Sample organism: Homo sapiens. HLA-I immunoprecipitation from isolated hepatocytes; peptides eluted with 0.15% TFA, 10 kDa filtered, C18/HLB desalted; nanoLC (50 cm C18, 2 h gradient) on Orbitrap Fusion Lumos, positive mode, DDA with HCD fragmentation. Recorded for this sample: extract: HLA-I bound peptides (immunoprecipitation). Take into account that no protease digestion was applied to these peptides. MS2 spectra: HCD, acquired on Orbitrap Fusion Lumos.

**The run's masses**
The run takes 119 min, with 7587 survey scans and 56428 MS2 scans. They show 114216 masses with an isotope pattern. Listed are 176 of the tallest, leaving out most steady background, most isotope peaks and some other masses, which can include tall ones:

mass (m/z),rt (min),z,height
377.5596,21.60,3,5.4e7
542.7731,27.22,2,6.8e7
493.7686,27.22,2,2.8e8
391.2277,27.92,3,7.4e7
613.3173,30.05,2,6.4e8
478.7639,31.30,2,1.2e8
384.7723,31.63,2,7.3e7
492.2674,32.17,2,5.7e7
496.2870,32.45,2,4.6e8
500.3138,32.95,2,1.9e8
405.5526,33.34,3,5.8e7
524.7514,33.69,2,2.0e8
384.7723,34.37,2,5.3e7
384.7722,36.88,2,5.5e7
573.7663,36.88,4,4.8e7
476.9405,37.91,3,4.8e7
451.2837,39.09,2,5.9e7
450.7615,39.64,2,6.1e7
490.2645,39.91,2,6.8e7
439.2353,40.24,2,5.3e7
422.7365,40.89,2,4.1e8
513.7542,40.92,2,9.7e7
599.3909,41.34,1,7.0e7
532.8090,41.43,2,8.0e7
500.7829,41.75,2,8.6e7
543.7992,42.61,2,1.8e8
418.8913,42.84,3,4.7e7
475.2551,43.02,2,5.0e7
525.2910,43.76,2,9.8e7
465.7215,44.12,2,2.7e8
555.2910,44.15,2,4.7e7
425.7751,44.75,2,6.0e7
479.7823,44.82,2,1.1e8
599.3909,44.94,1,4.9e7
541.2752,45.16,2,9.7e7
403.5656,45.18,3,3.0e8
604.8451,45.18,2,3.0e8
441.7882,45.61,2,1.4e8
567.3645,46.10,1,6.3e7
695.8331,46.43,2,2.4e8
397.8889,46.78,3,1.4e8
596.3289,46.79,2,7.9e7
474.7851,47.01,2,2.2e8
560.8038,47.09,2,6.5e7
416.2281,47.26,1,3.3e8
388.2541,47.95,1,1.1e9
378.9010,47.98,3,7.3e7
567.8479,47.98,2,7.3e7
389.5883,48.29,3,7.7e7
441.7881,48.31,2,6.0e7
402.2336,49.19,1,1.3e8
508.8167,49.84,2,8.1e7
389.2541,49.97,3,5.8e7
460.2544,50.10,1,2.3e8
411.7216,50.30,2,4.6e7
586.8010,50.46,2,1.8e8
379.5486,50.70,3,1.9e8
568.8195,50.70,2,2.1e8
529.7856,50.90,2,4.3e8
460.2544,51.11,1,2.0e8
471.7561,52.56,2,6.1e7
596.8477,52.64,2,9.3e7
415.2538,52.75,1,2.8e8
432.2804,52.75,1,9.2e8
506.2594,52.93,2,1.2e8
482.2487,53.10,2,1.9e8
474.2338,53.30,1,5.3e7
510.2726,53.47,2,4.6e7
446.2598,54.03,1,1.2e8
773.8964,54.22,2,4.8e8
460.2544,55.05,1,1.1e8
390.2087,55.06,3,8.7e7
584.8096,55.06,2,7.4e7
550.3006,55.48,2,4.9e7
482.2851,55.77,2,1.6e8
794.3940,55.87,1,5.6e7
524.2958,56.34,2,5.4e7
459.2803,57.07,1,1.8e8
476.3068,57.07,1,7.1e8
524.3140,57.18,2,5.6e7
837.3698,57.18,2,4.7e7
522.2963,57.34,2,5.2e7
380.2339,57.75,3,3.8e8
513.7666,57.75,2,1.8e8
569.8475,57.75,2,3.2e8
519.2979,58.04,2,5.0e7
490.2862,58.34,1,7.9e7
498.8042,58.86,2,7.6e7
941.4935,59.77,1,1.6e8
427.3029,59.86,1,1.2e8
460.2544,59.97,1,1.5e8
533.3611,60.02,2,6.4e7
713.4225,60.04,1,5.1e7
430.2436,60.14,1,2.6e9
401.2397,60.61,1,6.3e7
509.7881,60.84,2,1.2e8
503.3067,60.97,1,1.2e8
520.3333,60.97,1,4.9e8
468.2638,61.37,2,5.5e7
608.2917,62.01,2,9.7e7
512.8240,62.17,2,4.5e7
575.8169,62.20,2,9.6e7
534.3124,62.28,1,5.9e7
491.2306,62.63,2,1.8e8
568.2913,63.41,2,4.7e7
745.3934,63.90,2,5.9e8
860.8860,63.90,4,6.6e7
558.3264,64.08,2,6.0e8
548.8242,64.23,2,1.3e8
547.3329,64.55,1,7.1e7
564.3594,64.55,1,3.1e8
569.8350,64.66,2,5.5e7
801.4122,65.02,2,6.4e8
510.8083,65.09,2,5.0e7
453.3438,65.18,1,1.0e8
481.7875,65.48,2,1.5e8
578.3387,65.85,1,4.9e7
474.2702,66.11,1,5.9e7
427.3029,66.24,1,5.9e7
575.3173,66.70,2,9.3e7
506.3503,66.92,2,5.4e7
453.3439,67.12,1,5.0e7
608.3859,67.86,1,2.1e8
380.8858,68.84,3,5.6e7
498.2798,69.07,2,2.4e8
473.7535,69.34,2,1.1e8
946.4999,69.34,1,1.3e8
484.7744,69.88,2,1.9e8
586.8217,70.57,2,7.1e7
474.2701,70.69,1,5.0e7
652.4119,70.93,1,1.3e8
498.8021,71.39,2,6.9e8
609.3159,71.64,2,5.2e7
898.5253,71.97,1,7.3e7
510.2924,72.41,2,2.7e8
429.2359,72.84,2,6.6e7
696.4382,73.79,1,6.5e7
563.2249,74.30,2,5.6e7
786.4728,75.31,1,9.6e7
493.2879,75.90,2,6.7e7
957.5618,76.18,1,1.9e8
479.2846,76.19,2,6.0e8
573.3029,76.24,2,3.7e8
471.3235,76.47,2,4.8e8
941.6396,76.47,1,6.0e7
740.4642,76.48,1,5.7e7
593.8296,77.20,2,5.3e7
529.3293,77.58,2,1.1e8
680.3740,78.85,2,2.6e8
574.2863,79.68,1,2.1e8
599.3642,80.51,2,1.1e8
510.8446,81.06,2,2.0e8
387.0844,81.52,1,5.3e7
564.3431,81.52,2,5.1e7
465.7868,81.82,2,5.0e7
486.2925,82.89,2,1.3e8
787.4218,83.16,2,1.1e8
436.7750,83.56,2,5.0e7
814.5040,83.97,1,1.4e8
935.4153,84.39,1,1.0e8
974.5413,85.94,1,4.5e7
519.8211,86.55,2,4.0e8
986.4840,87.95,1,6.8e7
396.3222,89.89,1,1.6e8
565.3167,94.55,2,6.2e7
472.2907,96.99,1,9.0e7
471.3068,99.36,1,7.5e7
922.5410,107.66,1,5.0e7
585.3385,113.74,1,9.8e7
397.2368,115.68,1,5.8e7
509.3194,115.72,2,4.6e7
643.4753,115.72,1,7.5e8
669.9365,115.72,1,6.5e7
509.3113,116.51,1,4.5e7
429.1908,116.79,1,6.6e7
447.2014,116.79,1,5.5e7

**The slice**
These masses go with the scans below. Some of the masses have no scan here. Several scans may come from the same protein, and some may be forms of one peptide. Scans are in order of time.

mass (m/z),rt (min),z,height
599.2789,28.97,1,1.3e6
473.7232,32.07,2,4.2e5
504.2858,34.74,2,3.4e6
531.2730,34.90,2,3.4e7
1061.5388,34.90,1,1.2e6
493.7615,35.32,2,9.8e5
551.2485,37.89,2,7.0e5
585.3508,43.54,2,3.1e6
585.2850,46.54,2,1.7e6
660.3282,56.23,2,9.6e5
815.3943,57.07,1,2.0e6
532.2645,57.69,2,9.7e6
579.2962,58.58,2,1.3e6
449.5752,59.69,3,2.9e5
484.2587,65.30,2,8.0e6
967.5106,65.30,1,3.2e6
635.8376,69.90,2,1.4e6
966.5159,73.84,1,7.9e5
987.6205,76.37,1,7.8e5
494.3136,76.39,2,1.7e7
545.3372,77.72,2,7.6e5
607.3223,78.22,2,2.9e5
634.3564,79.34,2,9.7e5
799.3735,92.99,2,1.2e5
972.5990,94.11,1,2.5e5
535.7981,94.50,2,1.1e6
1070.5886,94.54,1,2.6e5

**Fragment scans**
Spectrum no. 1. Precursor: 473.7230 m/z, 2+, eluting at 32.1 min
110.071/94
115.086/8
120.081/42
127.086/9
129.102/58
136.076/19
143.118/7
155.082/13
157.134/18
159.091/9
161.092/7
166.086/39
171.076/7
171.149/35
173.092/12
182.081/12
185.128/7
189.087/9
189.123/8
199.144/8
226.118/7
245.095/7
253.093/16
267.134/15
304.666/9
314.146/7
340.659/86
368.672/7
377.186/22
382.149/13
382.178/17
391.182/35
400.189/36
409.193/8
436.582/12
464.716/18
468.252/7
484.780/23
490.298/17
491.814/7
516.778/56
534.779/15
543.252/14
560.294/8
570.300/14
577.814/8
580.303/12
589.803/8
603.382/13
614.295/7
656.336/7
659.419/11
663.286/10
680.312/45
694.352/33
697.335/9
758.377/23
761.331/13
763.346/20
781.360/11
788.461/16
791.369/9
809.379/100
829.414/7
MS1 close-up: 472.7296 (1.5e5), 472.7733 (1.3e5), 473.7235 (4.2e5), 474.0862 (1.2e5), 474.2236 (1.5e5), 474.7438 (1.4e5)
Peak assignments: 166.086 y1 +F; 267.134 y2 +T; 694.352 y6; 809.379 y7 +D; 253.093 b2 +HD; 409.193 b3 +R; 680.312 b6 +VGD; 340.659 b6++; 781.360 b7 +T; 391.182 b7++; 791.369 y7-H2O; 663.286 b6-NH3; 763.346 b7-H2O; 382.178 b7-H2O++; 464.716 p-H2O++; 110.071 imm. H; 120.081 imm. F
Proposed sequence: HDRVGDTF
Est. probability: 99%
Could also be: n/a
From: Long-chain fatty acid transport protein 2 (SLC27A2, O14975)

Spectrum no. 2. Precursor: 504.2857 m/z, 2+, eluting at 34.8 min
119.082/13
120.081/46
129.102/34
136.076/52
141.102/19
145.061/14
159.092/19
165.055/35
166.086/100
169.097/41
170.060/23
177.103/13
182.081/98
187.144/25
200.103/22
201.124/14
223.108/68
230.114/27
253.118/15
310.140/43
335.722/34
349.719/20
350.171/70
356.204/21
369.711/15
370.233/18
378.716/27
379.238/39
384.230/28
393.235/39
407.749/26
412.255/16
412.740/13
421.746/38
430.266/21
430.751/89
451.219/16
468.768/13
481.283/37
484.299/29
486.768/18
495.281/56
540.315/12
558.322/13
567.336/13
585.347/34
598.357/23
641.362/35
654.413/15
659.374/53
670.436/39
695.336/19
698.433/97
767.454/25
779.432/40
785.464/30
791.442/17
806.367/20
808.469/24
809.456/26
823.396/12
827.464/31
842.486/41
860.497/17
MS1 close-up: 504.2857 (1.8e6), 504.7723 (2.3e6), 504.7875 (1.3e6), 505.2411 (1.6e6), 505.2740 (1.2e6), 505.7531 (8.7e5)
Peak assignments: 166.086 y1 +F; 223.108 y2 +G; 310.140 y3 +S; 808.469 y7; 468.768 y8++ +Q; 200.103 b2 +AQ; 356.204 b3 +R; 484.299 b4 +K; 585.347 b5 +T; 698.433 b6 +L; 349.719 b6++; 785.464 b7 +S; 393.235 b7++; 842.486 b8 +G; 421.746 b8++; 791.442 y7-NH3; 567.336 b5-H2O; 767.454 b7-H2O; 384.230 b7-H2O++; 412.740 b8-H2O++; 670.436 a6; 495.281 p-H2O++; 145.061 int SG; 201.124 int LS; 430.266 int KTLS; 120.081 imm. F
Proposed sequence: AQRKTLSGF
Est. probability: 99%
Could also be: n/a
From: U4/U6 small nuclear ribonucleoprotein Prp31 (PRPF31, Q8WWY3)
Probable second peptide in the scan: TQKTVTPAY [z=2] - 182.081 y1; 230.114 b2; 253.118 y2; 350.171 y3; 451.219 y4; 558.322 b5; 659.374 b6; 779.432 y7; 827.464 b8

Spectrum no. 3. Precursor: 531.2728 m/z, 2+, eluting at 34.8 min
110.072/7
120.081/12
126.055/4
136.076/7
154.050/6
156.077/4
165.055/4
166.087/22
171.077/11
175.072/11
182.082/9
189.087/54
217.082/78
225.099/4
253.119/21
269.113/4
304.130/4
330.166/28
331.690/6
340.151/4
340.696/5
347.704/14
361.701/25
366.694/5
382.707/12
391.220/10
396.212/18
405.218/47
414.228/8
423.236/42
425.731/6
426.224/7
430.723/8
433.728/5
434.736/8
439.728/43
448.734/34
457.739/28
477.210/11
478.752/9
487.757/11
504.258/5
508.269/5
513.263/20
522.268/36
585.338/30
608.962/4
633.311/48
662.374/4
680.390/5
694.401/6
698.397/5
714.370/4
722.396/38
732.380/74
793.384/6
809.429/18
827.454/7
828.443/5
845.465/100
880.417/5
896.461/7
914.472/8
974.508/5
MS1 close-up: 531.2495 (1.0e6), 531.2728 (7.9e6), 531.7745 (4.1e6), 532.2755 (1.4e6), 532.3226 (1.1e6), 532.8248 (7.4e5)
Peak assignments: 166.087 y1 +F; 253.119 y2 +S; 340.151 y3 +S; 477.210 y4 +H; 633.311 y5 +R; 732.380 y6 +V; 366.694 y6++; 845.465 y7 +L; 423.236 y7++; 974.508 y8 +E; 487.757 y8++; 217.082 b2 +SE; 330.166 b3 +L; 585.338 b5 +VR; 722.396 b6 +H; 361.701 b6++; 809.429 b7 +S; 405.218 b7++; 896.461 b8 +S; 448.734 b8++; 714.370 y6-H2O; 827.454 y7-H2O; 828.443 y7-NH3; 414.228 y7-H2O++; 478.752 y8-H2O++; 396.212 b7-H2O++; 439.728 b8-H2O++; 189.087 a2; 694.401 a6; 522.268 p-H2O++; 175.072 int SS; 225.099 int HS; 110.072 imm. H; 120.081 imm. F
Proposed sequence: SELVRHSSF
Est. probability: 99%
Could also be: n/a
From: Retinol dehydrogenase 11 (RDH11, Q8TC12)

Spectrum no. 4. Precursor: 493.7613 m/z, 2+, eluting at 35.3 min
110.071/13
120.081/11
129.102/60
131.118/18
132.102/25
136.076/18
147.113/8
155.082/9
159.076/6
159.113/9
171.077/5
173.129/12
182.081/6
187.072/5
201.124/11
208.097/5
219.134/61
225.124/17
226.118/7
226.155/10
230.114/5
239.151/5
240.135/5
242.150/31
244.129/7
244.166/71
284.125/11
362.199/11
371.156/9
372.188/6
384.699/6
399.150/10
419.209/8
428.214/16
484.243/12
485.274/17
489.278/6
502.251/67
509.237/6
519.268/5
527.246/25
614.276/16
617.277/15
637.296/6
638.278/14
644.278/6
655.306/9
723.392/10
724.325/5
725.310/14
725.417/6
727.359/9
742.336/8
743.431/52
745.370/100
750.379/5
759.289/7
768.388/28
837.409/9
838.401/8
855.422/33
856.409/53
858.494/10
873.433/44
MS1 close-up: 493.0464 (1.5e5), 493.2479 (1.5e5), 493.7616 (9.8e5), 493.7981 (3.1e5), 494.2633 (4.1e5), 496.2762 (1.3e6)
Peak assignments: 132.102 y1 +L; 219.134 y2 +S; 502.251 y5 +PGE; 617.277 y6 +D; 745.370 y7 +K; 873.433 y8 +Q; 242.150 b2 +IQ; 485.274 b4 +KD; 768.388 b7 +PGE; 384.699 b7++; 855.422 b8 +S; 428.214 b8++; 201.124 y2-H2O; 484.243 y5-H2O; 727.359 y7-H2O; 856.409 y8-NH3; 225.124 b2-NH3; 750.379 b7-H2O; 837.409 b8-H2O; 838.401 b8-NH3; 419.209 b8-H2O++; 155.082 int PG; 159.076 int GE-CO; 187.072 int GE; 244.129 int KD; 284.125 int PGE; 371.156 int PGES; 372.188 int QKD; 399.150 int DPGE
Proposed sequence: IQKDPGESL
Est. probability: 99%
Could also be: n/a
From: E3 ubiquitin-protein ligase LNX (LNX1, Q8TBB1)

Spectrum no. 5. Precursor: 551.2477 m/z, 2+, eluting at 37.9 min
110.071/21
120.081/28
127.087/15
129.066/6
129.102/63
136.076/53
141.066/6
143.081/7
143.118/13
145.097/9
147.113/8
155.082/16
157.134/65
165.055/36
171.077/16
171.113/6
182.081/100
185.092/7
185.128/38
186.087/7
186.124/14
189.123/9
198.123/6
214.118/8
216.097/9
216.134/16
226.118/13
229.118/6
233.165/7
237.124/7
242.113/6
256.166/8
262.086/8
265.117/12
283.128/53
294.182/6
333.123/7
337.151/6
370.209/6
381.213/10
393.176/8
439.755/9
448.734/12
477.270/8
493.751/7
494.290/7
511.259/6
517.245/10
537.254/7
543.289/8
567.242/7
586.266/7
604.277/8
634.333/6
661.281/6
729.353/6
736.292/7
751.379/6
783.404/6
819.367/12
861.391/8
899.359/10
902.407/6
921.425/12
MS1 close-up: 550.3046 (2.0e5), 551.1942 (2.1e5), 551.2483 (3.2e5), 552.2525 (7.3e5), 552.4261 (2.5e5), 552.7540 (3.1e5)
Peak assignments: 182.081 y1 +Y; 283.128 y2 +T; 185.128 b2 +AL; 256.166 b3 +A; 370.209 b4 +N; 517.245 b5 +M(ox); 604.277 b6 +S; 819.367 b8 +SQ; 265.117 y2-H2O; 393.176 y3-H2O; 567.242 y5-H2O; 899.359 y8-H2O; 586.266 b6-H2O; 902.407 b9-H2O; 157.134 a2; 186.087 int AN; 216.097 int SQ; 262.086 int NM(ox); 333.123 int ANM(ox); 136.076 imm. Y
Proposed sequence: ALANM(ox)SSQTY
Est. probability: 99%
Could also be: n/a
From: Antiviral innate immune response effector IFIT1 (IFIT1, P09914)

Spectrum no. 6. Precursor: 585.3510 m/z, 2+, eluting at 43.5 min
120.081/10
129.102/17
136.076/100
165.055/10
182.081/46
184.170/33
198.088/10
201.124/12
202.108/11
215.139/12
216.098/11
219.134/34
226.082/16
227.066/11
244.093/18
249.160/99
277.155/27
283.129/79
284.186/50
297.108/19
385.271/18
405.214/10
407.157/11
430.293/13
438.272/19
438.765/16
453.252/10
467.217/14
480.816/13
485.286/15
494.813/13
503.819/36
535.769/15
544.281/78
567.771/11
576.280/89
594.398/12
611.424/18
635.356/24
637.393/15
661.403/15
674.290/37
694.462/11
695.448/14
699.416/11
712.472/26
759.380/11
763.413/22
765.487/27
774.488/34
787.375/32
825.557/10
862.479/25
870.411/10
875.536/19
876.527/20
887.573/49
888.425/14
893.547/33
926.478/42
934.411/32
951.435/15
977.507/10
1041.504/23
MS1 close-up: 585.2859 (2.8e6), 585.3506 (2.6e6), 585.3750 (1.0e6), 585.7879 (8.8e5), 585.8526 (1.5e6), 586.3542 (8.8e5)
Peak assignments: 182.081 y1 +Y; 283.129 y2 +T; 637.393 y5 +KII; 765.487 y6 +K; 893.547 y7 +Q; 503.819 y8++ +L; 277.155 b2 +YL; 405.214 b3 +Q; 661.403 b5 +KK; 774.488 b6 +I; 887.573 b7 +I; 494.813 b8++ +T; 875.536 y7-H2O; 876.527 y7-NH3; 438.272 y7-H2O++; 438.765 y7-NH3++; 249.160 a2; 215.139 int IT; 136.076 imm. Y
Proposed sequence: YLQKKIITY
Est. probability: 99%
Could also be: n/a
From: Long-chain fatty acid transport protein 2 (SLC27A2, O14975)
Probable second peptide in the scan: QDYQRLM(ox)TV [z=2] - 219.134 y2; 244.093 b2; 407.157 b3; 635.356 y5; 763.413 y6; 926.478 y7; 951.435 b7; 1041.504 y8

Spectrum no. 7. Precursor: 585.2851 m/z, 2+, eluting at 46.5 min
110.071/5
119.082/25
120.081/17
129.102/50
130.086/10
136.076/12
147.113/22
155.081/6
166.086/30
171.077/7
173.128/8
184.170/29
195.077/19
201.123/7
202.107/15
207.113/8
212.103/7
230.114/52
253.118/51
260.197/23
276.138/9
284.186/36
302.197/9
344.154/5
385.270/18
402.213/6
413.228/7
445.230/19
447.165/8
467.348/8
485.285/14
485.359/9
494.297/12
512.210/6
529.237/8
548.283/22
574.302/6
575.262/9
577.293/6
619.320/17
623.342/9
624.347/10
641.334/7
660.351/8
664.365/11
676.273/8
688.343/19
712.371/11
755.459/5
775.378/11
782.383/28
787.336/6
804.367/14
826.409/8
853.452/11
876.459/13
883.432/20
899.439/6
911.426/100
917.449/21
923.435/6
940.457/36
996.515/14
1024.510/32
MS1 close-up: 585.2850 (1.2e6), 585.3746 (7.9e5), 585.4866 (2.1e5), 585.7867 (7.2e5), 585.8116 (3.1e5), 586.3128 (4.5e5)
Peak assignments: 166.086 y1 +F; 253.118 y2 +S; 494.297 y4 +KI; 641.334 y5 +M(ox); 712.371 y6 +A; 826.409 y7 +N; 940.457 y8 +N; 230.114 b2 +TQ; 344.154 b3 +N; 529.237 b5 +NA; 676.273 b6 +M(ox); 804.367 b7 +K; 917.449 b8 +I; 876.459 y8-CH4SO; 923.435 y8-NH3; 212.103 b2-H2O; 512.210 b5-NH3; 787.336 b7-NH3; 853.452 b8-CH4SO; 899.439 b8-H2O; 447.165 int NNAM(ox); 120.081 imm. F
Proposed sequence: TQNNAM(ox)KISF
Est. probability: 99%
Could also be: n/a
From: U1 small nuclear ribonucleoprotein A (SNRPA, P09012)

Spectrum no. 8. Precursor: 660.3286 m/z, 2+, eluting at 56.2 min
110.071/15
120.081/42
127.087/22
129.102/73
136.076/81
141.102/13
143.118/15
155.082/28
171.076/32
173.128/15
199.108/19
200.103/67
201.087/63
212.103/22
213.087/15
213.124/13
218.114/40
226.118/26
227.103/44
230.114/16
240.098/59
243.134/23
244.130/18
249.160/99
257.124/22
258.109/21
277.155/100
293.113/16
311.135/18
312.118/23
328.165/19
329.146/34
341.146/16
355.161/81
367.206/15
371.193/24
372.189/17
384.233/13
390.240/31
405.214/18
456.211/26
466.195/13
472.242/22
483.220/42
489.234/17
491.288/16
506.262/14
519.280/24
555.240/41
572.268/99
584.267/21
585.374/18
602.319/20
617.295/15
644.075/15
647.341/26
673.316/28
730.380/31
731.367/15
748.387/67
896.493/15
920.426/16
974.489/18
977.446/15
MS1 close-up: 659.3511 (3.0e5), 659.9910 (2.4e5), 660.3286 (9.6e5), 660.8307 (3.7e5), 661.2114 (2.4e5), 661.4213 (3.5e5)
Peak assignments: 218.114 y2 +QA; 572.268 y5 +PEQ; 673.316 y6 +T; 277.155 b2 +YL; 390.240 b3 +L; 519.280 b4 +E; 647.341 b5 +Q; 748.387 b6 +T; 974.489 b8 +PE; 200.103 y2-H2O; 201.087 y2-NH3; 329.146 y3-NH3; 555.240 y5-NH3; 730.380 b6-H2O; 731.367 b6-NH3; 249.160 a2; 491.288 a4; 199.108 int TP; 212.103 int QT-H2O; 227.103 int PE; 230.114 int QT; 240.098 int EQ-H2O; 243.134 int LE; 257.124 int QQ; 258.109 int EQ; 355.161 int PEQ; 371.193 int LEQ; 456.211 int EQTP; 472.242 int LEQT; 483.220 int PEQQ; 136.076 imm. Y
Proposed sequence: YLLEQTPEQQA
Est. probability: 99%
Could also be: n/a
From: Interferon regulatory factor 9 (IRF9, Q00978)

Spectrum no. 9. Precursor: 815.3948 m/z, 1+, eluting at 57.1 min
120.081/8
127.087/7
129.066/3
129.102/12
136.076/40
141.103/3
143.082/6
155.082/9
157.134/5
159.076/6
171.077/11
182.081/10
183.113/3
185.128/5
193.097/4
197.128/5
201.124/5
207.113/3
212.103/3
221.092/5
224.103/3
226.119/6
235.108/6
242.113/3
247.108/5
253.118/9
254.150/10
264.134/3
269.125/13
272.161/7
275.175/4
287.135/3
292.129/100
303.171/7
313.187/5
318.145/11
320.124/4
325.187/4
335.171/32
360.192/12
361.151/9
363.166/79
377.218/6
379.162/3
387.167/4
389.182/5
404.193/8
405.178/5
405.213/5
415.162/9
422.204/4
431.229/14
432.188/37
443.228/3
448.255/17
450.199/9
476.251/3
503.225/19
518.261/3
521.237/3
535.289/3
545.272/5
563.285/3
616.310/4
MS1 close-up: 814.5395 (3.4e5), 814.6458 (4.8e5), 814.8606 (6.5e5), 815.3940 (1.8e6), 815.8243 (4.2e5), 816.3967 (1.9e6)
Peak assignments: 182.081 y1 +Y; 253.118 y2 +A; 129.066 b2 +AG; 292.129 b3 +Y; 363.166 b4 +A; 476.251 b5 +I; 563.285 b6 +S; 235.108 y2-H2O; 545.272 b6-H2O; 616.310 b7-H2O; 264.134 a3; 335.171 a4; 448.255 a5; 535.289 a6; 254.150 int AIS-H2O; 272.161 int AIS; 405.213 int GYAI; 136.076 imm. Y
Proposed sequence: AGYAISAY
Est. probability: 99%
Could also be: n/a
From: Antiviral innate immune response effector IFIT1 (IFIT1, P09914)

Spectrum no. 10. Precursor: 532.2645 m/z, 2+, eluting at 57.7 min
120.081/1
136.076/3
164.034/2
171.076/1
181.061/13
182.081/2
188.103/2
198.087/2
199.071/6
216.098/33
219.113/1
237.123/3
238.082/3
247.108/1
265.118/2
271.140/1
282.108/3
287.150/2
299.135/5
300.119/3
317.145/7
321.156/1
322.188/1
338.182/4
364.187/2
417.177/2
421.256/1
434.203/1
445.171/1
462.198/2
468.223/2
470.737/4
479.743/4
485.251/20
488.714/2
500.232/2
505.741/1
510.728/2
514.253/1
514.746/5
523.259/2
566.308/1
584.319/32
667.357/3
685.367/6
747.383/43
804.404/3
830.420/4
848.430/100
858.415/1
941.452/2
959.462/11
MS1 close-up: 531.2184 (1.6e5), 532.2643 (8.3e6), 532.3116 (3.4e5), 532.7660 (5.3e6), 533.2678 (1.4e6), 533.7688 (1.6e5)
Peak assignments: 182.081 y1 +Y; 338.182 y2 +R; 485.251 y3 +F; 584.319 y4 +V; 747.383 y5 +Y; 848.430 y6 +T; 216.098 b2 +SQ; 317.145 b3 +T; 321.156 y2-NH3; 468.223 y3-NH3; 566.308 y4-H2O; 830.420 y6-H2O; 959.462 y7-NH3; 479.743 y7-H2O++; 198.087 b2-H2O; 199.071 b2-NH3; 299.135 b3-H2O; 300.119 b3-NH3; 462.198 b4-H2O; 188.103 a2; 523.259 p-H2O++; 237.123 int TY-CO; 247.108 int TY-H2O; 265.118 int TY; 364.187 int TYV; 120.081 imm. F; 136.076 imm. Y
Proposed sequence: SQTYVFRY
Est. probability: 99%
Could also be: n/a
From: Antiviral innate immune response effector IFIT1 (IFIT1, P09914)

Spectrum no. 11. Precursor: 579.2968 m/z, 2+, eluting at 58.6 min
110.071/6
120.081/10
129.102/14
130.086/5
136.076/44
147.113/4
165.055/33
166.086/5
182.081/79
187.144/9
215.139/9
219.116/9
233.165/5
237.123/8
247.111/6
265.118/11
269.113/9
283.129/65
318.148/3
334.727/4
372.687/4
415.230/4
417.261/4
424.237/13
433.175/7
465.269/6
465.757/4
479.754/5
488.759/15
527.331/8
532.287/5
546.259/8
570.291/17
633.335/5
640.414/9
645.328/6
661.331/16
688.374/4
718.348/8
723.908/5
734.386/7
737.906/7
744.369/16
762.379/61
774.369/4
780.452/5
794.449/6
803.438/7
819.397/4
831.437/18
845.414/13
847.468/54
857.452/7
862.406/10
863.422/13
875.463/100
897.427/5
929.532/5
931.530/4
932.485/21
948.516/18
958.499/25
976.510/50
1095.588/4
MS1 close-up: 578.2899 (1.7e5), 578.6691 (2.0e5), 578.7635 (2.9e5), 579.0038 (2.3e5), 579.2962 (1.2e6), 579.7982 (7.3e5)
Peak assignments: 182.081 y1 +Y; 283.129 y2 +T; 897.427 y7; 417.261 b3 +LFR; 532.287 b4 +D; 661.331 b5 +E; 762.379 b6 +T; 875.463 b7 +L; 976.510 b8 +T; 488.759 b8++; 265.118 y2-H2O; 744.369 b6-H2O; 372.687 b6-H2O++; 857.452 b7-H2O; 958.499 b8-H2O; 479.754 b8-H2O++; 233.165 a2; 633.335 a5; 734.386 a6; 847.468 a7; 948.516 a8; 570.291 p-H2O++; 187.144 int TL-CO; 215.139 int TL; 120.081 imm. F; 136.076 imm. Y
Proposed sequence: LFRDETLTY
Est. probability: 99%
Could also be: n/a
From: Long-chain fatty acid transport protein 2 (SLC27A2, O14975)

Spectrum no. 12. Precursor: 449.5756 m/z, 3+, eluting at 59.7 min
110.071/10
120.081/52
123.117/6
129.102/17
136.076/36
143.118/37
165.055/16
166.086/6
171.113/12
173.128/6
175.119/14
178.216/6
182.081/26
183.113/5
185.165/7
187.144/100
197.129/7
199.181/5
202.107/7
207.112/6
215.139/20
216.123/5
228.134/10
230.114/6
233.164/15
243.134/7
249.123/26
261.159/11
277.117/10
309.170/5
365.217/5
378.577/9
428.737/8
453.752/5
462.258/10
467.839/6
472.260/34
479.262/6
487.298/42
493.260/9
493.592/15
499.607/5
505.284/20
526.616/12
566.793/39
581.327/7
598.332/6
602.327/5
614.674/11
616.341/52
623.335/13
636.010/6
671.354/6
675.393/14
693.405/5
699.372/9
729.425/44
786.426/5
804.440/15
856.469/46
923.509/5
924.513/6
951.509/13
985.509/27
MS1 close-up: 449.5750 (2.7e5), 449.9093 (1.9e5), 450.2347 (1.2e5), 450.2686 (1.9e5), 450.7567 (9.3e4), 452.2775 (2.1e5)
Peak assignments: 182.081 y1 +Y; 671.354 y5; 856.469 y7 +GK; 428.737 y7++; 985.509 y8 +E; 493.260 y8++; 566.793 y9++ +F; 623.335 y10++ +L; 215.139 b2 +TL; 197.129 b2-H2O; 187.144 a2; 120.081 imm. F; 136.076 imm. Y
Proposed sequence: TLFEGKRVSFY
Est. probability: 99%
Could also be: n/a
From: Queuosine 5'-phosphate N-glycosylase/hydrolase (QNG1, Q5T6V5)

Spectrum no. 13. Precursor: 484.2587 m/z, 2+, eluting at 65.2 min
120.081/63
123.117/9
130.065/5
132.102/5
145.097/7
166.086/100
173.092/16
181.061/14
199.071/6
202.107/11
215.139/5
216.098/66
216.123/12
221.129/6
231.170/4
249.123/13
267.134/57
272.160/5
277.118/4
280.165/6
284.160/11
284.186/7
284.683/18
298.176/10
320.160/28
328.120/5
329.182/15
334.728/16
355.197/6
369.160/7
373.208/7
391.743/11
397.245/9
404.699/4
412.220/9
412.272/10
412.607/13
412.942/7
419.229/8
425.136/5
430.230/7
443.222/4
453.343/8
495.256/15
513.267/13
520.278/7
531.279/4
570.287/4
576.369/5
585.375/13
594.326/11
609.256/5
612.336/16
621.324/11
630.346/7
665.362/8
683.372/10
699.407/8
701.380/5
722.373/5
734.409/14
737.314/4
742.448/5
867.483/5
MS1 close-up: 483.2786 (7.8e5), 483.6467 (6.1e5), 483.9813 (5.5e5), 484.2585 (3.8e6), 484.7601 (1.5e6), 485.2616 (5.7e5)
Peak assignments: 166.086 y1 +F; 267.134 y2 +T; 216.098 b2 +SQ; 329.182 b3 +I; 430.230 b4 +T; 531.279 b5 +T; 630.346 b6 +V; 701.380 b7 +A; 249.123 y2-H2O; 320.160 y3-H2O; 419.229 y4-H2O; 520.278 y5-H2O; 621.324 y6-H2O; 734.409 y7-H2O; 199.071 b2-NH3; 412.220 b4-H2O; 513.267 b5-H2O; 612.336 b6-H2O; 683.372 b7-H2O; 145.097 int AT-CO; 173.092 int AT; 215.139 int IT; 272.160 int TVA; 373.208 int TTVA; 120.081 imm. F
Proposed sequence: SQITTVATF
Est. probability: 99%
Could also be: n/a
From: Di-N-acetylchitobiase (CTBS, Q01459)

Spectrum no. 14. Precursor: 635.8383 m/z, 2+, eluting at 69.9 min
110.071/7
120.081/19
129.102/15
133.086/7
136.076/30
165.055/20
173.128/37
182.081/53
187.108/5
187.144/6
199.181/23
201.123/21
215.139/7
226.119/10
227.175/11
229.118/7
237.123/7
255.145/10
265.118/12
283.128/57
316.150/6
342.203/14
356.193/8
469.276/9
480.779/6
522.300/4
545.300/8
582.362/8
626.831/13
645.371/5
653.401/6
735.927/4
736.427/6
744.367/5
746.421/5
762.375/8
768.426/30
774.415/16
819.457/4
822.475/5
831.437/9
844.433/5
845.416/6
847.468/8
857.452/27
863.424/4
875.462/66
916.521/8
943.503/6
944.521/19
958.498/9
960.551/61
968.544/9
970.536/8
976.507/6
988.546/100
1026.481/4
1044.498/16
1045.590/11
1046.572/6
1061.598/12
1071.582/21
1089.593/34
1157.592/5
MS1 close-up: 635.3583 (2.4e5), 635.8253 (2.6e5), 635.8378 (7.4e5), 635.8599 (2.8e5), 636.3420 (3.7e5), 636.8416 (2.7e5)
Relative to scan 11, this peptide measures about 113.08 Da heavier. Recurring here: that scan's y1 and y2. Shifted by that mass: scan 11's b4 to 645.371 (b5 here), b5 to 774.415 (b6 here), b6 to 875.462 (b7 here), b7 to 988.546 (b8 here), b8 to 1089.593 (b9 here).
Peak assignments: 182.081 y1 +Y; 283.128 y2 +T; 1044.498 y8; 1157.592 y9 +L; 227.175 b2 +LL; 645.371 b5 +FRD; 774.415 b6 +E; 875.462 b7 +T; 988.546 b8 +L; 1089.593 b9 +T; 545.300 b9++; 265.118 y2-H2O; 1026.481 y8-H2O; 857.452 b7-H2O; 970.536 b8-H2O; 1071.582 b9-H2O; 199.181 a2; 746.421 a6; 847.468 a7; 960.551 a8; 1061.598 a9; 626.831 p-H2O++; 187.144 int TL-CO; 215.139 int TL; 120.081 imm. F; 136.076 imm. Y
Proposed sequence: LLFRDETLTY
Est. probability: 99%
Could also be: n/a
From: Long-chain fatty acid transport protein 2 (SLC27A2, O14975)

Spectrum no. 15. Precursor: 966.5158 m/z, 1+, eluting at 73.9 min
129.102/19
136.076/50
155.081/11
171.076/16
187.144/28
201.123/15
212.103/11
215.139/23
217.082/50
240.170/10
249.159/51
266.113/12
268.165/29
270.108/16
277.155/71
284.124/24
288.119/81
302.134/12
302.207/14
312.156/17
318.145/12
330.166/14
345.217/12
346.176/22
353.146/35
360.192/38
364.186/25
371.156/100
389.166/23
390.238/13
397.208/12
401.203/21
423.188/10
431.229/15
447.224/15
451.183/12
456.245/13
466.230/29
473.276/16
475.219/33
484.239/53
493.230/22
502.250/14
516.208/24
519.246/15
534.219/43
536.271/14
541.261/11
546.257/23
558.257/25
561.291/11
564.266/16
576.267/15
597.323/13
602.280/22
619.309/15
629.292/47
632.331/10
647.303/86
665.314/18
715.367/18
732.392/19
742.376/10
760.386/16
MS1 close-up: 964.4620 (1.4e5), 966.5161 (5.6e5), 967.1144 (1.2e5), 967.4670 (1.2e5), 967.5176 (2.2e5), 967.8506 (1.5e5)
Peak assignments: 302.207 y3 +IGL; 277.155 b2 +YL; 364.186 b3 +S; 493.230 b4 +E; 564.266 b5 +A; 665.314 b6 +T; 475.219 b4-H2O; 546.257 b5-H2O; 647.303 b6-H2O; 760.386 b7-H2O; 249.159 a2; 536.271 a5; 270.108 int SEA-H2O; 284.124 int EAT-H2O; 288.119 int SEA; 302.134 int EAT; 312.156 int LSE-H2O; 330.166 int LSE; 389.166 int SEAT; 401.203 int LSEA; 136.076 imm. Y
Proposed sequence: YLSEATIGL
Est. probability: 99%
Could also be: n/a
From: GDP-Man:Man(3)GlcNAc(2)-PP-Dol alpha-1,2-mannosyltransferase (ALG11, Q2TAA5)

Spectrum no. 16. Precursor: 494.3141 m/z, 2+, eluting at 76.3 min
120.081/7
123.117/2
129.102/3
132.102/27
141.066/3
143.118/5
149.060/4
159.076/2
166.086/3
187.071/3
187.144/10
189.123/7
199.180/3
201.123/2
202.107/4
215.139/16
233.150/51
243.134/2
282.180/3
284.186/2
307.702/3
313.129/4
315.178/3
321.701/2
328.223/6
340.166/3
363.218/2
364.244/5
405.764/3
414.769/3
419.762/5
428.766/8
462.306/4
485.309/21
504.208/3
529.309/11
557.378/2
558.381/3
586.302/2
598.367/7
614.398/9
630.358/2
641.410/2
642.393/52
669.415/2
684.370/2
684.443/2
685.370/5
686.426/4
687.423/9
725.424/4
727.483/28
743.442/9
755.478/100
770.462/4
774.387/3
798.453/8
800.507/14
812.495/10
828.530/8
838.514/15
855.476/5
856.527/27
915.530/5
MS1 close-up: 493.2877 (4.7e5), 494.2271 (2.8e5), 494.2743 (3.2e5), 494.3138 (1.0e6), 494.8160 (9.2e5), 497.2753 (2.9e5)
Peak assignments: 132.102 y1 +L; 233.150 y2 +T; 159.076 b2 +AS; 315.178 b3 +R; 529.309 b5 +LT; 642.393 b6 +L; 321.701 b6++; 755.478 b7 +L; 856.527 b8 +T; 428.766 b8++; 215.139 y2-H2O; 328.223 y3-H2O; 141.066 b2-H2O; 838.514 b8-H2O; 419.762 b8-H2O++; 614.398 a6; 727.483 a7; 828.530 a8; 485.309 p-H2O++
Proposed sequence: ASRLTLLTL
Est. probability: 99%
Could also be: n/a
From: Plasma protease C1 inhibitor (SERPING1, P05155)

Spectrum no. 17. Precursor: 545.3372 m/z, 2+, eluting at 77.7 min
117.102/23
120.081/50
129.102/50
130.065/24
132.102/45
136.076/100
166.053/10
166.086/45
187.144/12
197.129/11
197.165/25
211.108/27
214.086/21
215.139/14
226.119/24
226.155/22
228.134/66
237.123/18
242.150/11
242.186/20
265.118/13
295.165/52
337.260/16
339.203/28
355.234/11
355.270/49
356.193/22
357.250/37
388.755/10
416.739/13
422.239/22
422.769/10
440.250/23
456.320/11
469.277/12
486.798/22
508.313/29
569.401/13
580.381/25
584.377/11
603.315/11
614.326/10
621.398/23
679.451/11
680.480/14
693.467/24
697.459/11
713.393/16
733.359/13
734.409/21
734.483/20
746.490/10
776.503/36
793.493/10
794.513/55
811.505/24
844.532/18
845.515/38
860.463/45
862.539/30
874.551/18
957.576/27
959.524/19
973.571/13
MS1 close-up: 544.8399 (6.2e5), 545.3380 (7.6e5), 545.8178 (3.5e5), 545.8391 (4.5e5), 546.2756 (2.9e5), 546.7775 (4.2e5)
Peak assignments: 166.086 y1 +F; 508.313 y4 +KTL; 621.398 y5 +L; 734.483 y6 +L; 862.539 y7 +Q; 228.134 b2 +VQ; 356.193 b3 +Q; 469.277 b4 +L; 811.505 b7 +LKT; 844.532 y7-H2O; 845.515 y7-NH3; 422.769 y7-H2O++; 973.571 y8-NH3; 486.798 y8-H2O++; 211.108 b2-NH3; 793.493 b7-H2O; 355.234 int QLL; 355.270 int LLK; 456.320 int LLKT; 120.081 imm. F
Proposed sequence: VQQLLKTLF
Est. probability: 99%
Could also be: n/a
From: Huntingtin (HTT, P42858)

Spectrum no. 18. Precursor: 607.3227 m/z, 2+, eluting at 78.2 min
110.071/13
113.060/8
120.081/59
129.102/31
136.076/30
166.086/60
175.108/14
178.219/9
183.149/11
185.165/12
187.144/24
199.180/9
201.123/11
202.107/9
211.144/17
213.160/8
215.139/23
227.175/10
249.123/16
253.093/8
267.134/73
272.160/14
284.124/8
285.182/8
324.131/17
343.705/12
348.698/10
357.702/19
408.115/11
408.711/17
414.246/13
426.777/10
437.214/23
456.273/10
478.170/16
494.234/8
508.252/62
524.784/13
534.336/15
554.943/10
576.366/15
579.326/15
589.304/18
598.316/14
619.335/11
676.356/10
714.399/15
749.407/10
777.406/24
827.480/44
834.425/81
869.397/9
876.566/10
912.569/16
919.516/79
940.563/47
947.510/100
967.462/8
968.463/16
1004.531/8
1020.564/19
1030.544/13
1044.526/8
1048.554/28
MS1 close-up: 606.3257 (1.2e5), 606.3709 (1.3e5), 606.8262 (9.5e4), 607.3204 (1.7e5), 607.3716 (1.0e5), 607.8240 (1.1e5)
Peak assignments: 166.086 y1 +F; 267.134 y2 +T; 456.273 b3 +RIW; 619.335 b4 +Y; 676.356 b5 +G; 777.406 b6 +T; 834.425 b7 +G; 947.510 b8 +L; 1048.554 b9 +T; 524.784 b9++; 249.123 y2-H2O; 408.711 b7-H2O++; 1030.544 b9-H2O; 749.407 a6; 919.516 a8; 1020.564 a9; 598.316 p-H2O++; 187.144 int LT-CO; 215.139 int LT; 272.160 int TGL; 120.081 imm. F; 136.076 imm. Y
Proposed sequence: RIWYGTGLTF
Est. probability: 99%
Could also be: n/a
From: Long-chain fatty acid transport protein 2 (SLC27A2, O14975)

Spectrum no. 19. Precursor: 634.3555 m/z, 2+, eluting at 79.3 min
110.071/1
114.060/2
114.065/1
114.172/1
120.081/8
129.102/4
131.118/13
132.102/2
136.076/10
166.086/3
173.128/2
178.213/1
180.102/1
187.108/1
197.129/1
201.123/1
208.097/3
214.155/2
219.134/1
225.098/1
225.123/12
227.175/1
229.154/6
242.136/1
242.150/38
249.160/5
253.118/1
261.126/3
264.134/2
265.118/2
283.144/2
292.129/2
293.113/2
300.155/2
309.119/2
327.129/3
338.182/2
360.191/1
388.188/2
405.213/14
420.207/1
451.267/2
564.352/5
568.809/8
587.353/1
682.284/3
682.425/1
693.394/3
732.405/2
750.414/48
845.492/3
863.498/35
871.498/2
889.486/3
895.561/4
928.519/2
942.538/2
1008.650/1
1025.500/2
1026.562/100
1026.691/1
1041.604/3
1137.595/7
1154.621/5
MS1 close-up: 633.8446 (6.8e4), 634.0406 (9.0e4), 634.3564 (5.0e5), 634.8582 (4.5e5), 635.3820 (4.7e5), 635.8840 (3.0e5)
Peak assignments: 338.182 y2 +RY; 451.267 y3 +L; 564.352 y4 +L; 693.394 y5 +E; 750.414 y6 +G; 863.498 y7 +I; 1026.562 y8 +Y; 1154.621 y9 +Q; 242.150 b2 +IQ; 405.213 b3 +Y; 732.405 y6-H2O; 845.492 y7-H2O; 1137.595 y9-NH3; 568.809 y9-H2O++; 225.123 b2-NH3; 388.188 b3-NH3; 214.155 a2; 227.175 int LL; 264.134 int QY-CO; 292.129 int QY; 300.155 int IGE; 136.076 imm. Y
Proposed sequence: IQYIGELLRY
Est. probability: 99%
Could also be: n/a
From: Long-chain fatty acid transport protein 2 (SLC27A2, O14975)

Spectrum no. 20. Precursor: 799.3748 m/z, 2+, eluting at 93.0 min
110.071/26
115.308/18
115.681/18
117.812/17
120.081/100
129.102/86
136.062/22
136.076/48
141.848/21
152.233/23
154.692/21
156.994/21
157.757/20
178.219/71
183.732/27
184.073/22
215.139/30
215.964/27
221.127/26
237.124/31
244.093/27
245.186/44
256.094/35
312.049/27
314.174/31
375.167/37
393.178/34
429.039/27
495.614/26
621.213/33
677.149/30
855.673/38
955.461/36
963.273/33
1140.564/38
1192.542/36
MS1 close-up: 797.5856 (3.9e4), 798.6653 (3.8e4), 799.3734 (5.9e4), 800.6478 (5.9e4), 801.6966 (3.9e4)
Peak assignments: nothing assigned
Proposed sequence: no reliable match

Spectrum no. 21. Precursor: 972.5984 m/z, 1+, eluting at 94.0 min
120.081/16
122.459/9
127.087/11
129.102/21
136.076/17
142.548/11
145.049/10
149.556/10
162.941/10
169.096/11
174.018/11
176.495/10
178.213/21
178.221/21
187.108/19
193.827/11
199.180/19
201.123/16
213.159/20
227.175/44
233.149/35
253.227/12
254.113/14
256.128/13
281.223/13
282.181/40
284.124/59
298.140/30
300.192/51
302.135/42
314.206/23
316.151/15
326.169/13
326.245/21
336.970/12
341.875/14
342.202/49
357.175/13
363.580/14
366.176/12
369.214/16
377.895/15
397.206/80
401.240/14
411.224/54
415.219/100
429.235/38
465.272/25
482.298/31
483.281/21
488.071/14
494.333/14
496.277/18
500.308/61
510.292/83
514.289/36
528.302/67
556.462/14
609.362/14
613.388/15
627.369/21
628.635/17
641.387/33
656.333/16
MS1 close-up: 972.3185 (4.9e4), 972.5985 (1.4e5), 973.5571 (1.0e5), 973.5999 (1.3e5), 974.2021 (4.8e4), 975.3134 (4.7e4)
Peak assignments: 233.149 y2 +TL; 227.175 b2 +LL; 342.202 b3 +D; 429.235 b4 +S; 528.302 b5 +V; 641.387 b6 +L; 613.388 y6-H2O; 411.224 b4-H2O; 510.292 b5-H2O; 199.180 a2; 314.206 a3; 401.240 a4; 500.308 a5; 282.181 int SVL-H2O; 284.124 int DSV-H2O; 298.140 int LDS-H2O; 300.192 int SVL; 302.135 int DSV; 316.151 int LDS; 415.219 int LDSV
Proposed sequence: LLDSVLVTL
Est. probability: 80%
Could also be: LVESVIILS (confidence 10%)
From: Fanconi anemia core complex-associated protein 100 (FAAP100, Q0VG06), if the peptide is right

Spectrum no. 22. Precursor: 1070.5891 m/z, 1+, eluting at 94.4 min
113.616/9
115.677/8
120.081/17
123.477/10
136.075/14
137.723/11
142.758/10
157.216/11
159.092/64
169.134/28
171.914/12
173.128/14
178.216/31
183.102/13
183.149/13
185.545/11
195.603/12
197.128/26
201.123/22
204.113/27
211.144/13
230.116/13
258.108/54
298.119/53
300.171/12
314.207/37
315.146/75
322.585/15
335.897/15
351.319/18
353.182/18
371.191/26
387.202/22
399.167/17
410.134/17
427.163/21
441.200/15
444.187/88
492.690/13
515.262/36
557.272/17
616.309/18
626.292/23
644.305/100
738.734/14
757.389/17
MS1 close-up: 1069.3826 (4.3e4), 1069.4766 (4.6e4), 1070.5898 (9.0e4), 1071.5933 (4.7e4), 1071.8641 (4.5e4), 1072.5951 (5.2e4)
Peak assignments: 314.207 y3 +PVV; 201.123 b2 +SL; 387.202 b3 +W; 515.262 b4 +Q; 644.305 b5 +E; 757.389 b6 +I; 626.292 b5-H2O; 173.128 a2; 616.309 a5; 353.182 int QEI-H2O; 371.191 int QEI; 444.187 int WQE; 557.272 int LWQE; 159.092 imm. W
Proposed sequence: SLWQEIPVV
Est. probability: 98%
Could also be: n/a
From: Rho guanine nucleotide exchange factor 5 (ARHGEF5, Q12774)

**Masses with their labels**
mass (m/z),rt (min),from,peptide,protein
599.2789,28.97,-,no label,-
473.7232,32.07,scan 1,HDRVGDTF,SLC27A2
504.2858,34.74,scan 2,AQRKTLSGF,PRPF31
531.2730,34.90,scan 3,SELVRHSSF,RDH11
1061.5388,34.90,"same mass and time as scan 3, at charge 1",SELVRHSSF,RDH11
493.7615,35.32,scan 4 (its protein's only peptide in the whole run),IQKDPGESL,LNX1 (rests on one peptide)
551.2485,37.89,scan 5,ALANM(ox)SSQTY,IFIT1
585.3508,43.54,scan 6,YLQKKIITY,SLC27A2
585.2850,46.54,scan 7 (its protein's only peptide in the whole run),TQNNAM(ox)KISF,SNRPA (rests on one peptide)
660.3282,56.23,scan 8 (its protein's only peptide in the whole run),YLLEQTPEQQA,IRF9 (rests on one peptide)
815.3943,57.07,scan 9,AGYAISAY,IFIT1
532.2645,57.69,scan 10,SQTYVFRY,IFIT1
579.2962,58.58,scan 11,LFRDETLTY,SLC27A2
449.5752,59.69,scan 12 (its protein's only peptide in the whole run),TLFEGKRVSFY,QNG1 (rests on one peptide)
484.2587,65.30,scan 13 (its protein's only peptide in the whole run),SQITTVATF,CTBS (rests on one peptide)
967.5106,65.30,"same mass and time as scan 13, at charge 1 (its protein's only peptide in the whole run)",SQITTVATF,CTBS (rests on one peptide)
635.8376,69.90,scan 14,LLFRDETLTY,SLC27A2
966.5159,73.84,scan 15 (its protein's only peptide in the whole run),YLSEATIGL,ALG11 (rests on one peptide)
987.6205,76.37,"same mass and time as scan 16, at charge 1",ASRLTLLTL,SERPING1
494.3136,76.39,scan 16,ASRLTLLTL,SERPING1
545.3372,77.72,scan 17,VQQLLKTLF,HTT
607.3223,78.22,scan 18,RIWYGTGLTF,SLC27A2
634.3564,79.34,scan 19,IQYIGELLRY,SLC27A2
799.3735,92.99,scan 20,no label,-
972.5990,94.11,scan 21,LLDSVLVTL (uncertain),"FAAP100, if the peptide is right"
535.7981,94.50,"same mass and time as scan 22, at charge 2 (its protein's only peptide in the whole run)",SLWQEIPVV,ARHGEF5 (rests on one peptide)
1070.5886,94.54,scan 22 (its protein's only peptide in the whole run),SLWQEIPVV,ARHGEF5 (rests on one peptide)

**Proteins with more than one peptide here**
- Scans 1, 6, 11, 14, 18 and 19: 6 peptides of Long-chain fatty acid transport protein 2 (SLC27A2, O14975). These scans cover residues 72-81, 241-250, 309-318, 386-394 and 478-485 of its 620 residues.
- Scans 5, 9 and 10: 3 peptides of Antiviral innate immune response effector IFIT1 (IFIT1, P09914). These scans cover residues 179-186 and 243-256 of its 478 residues.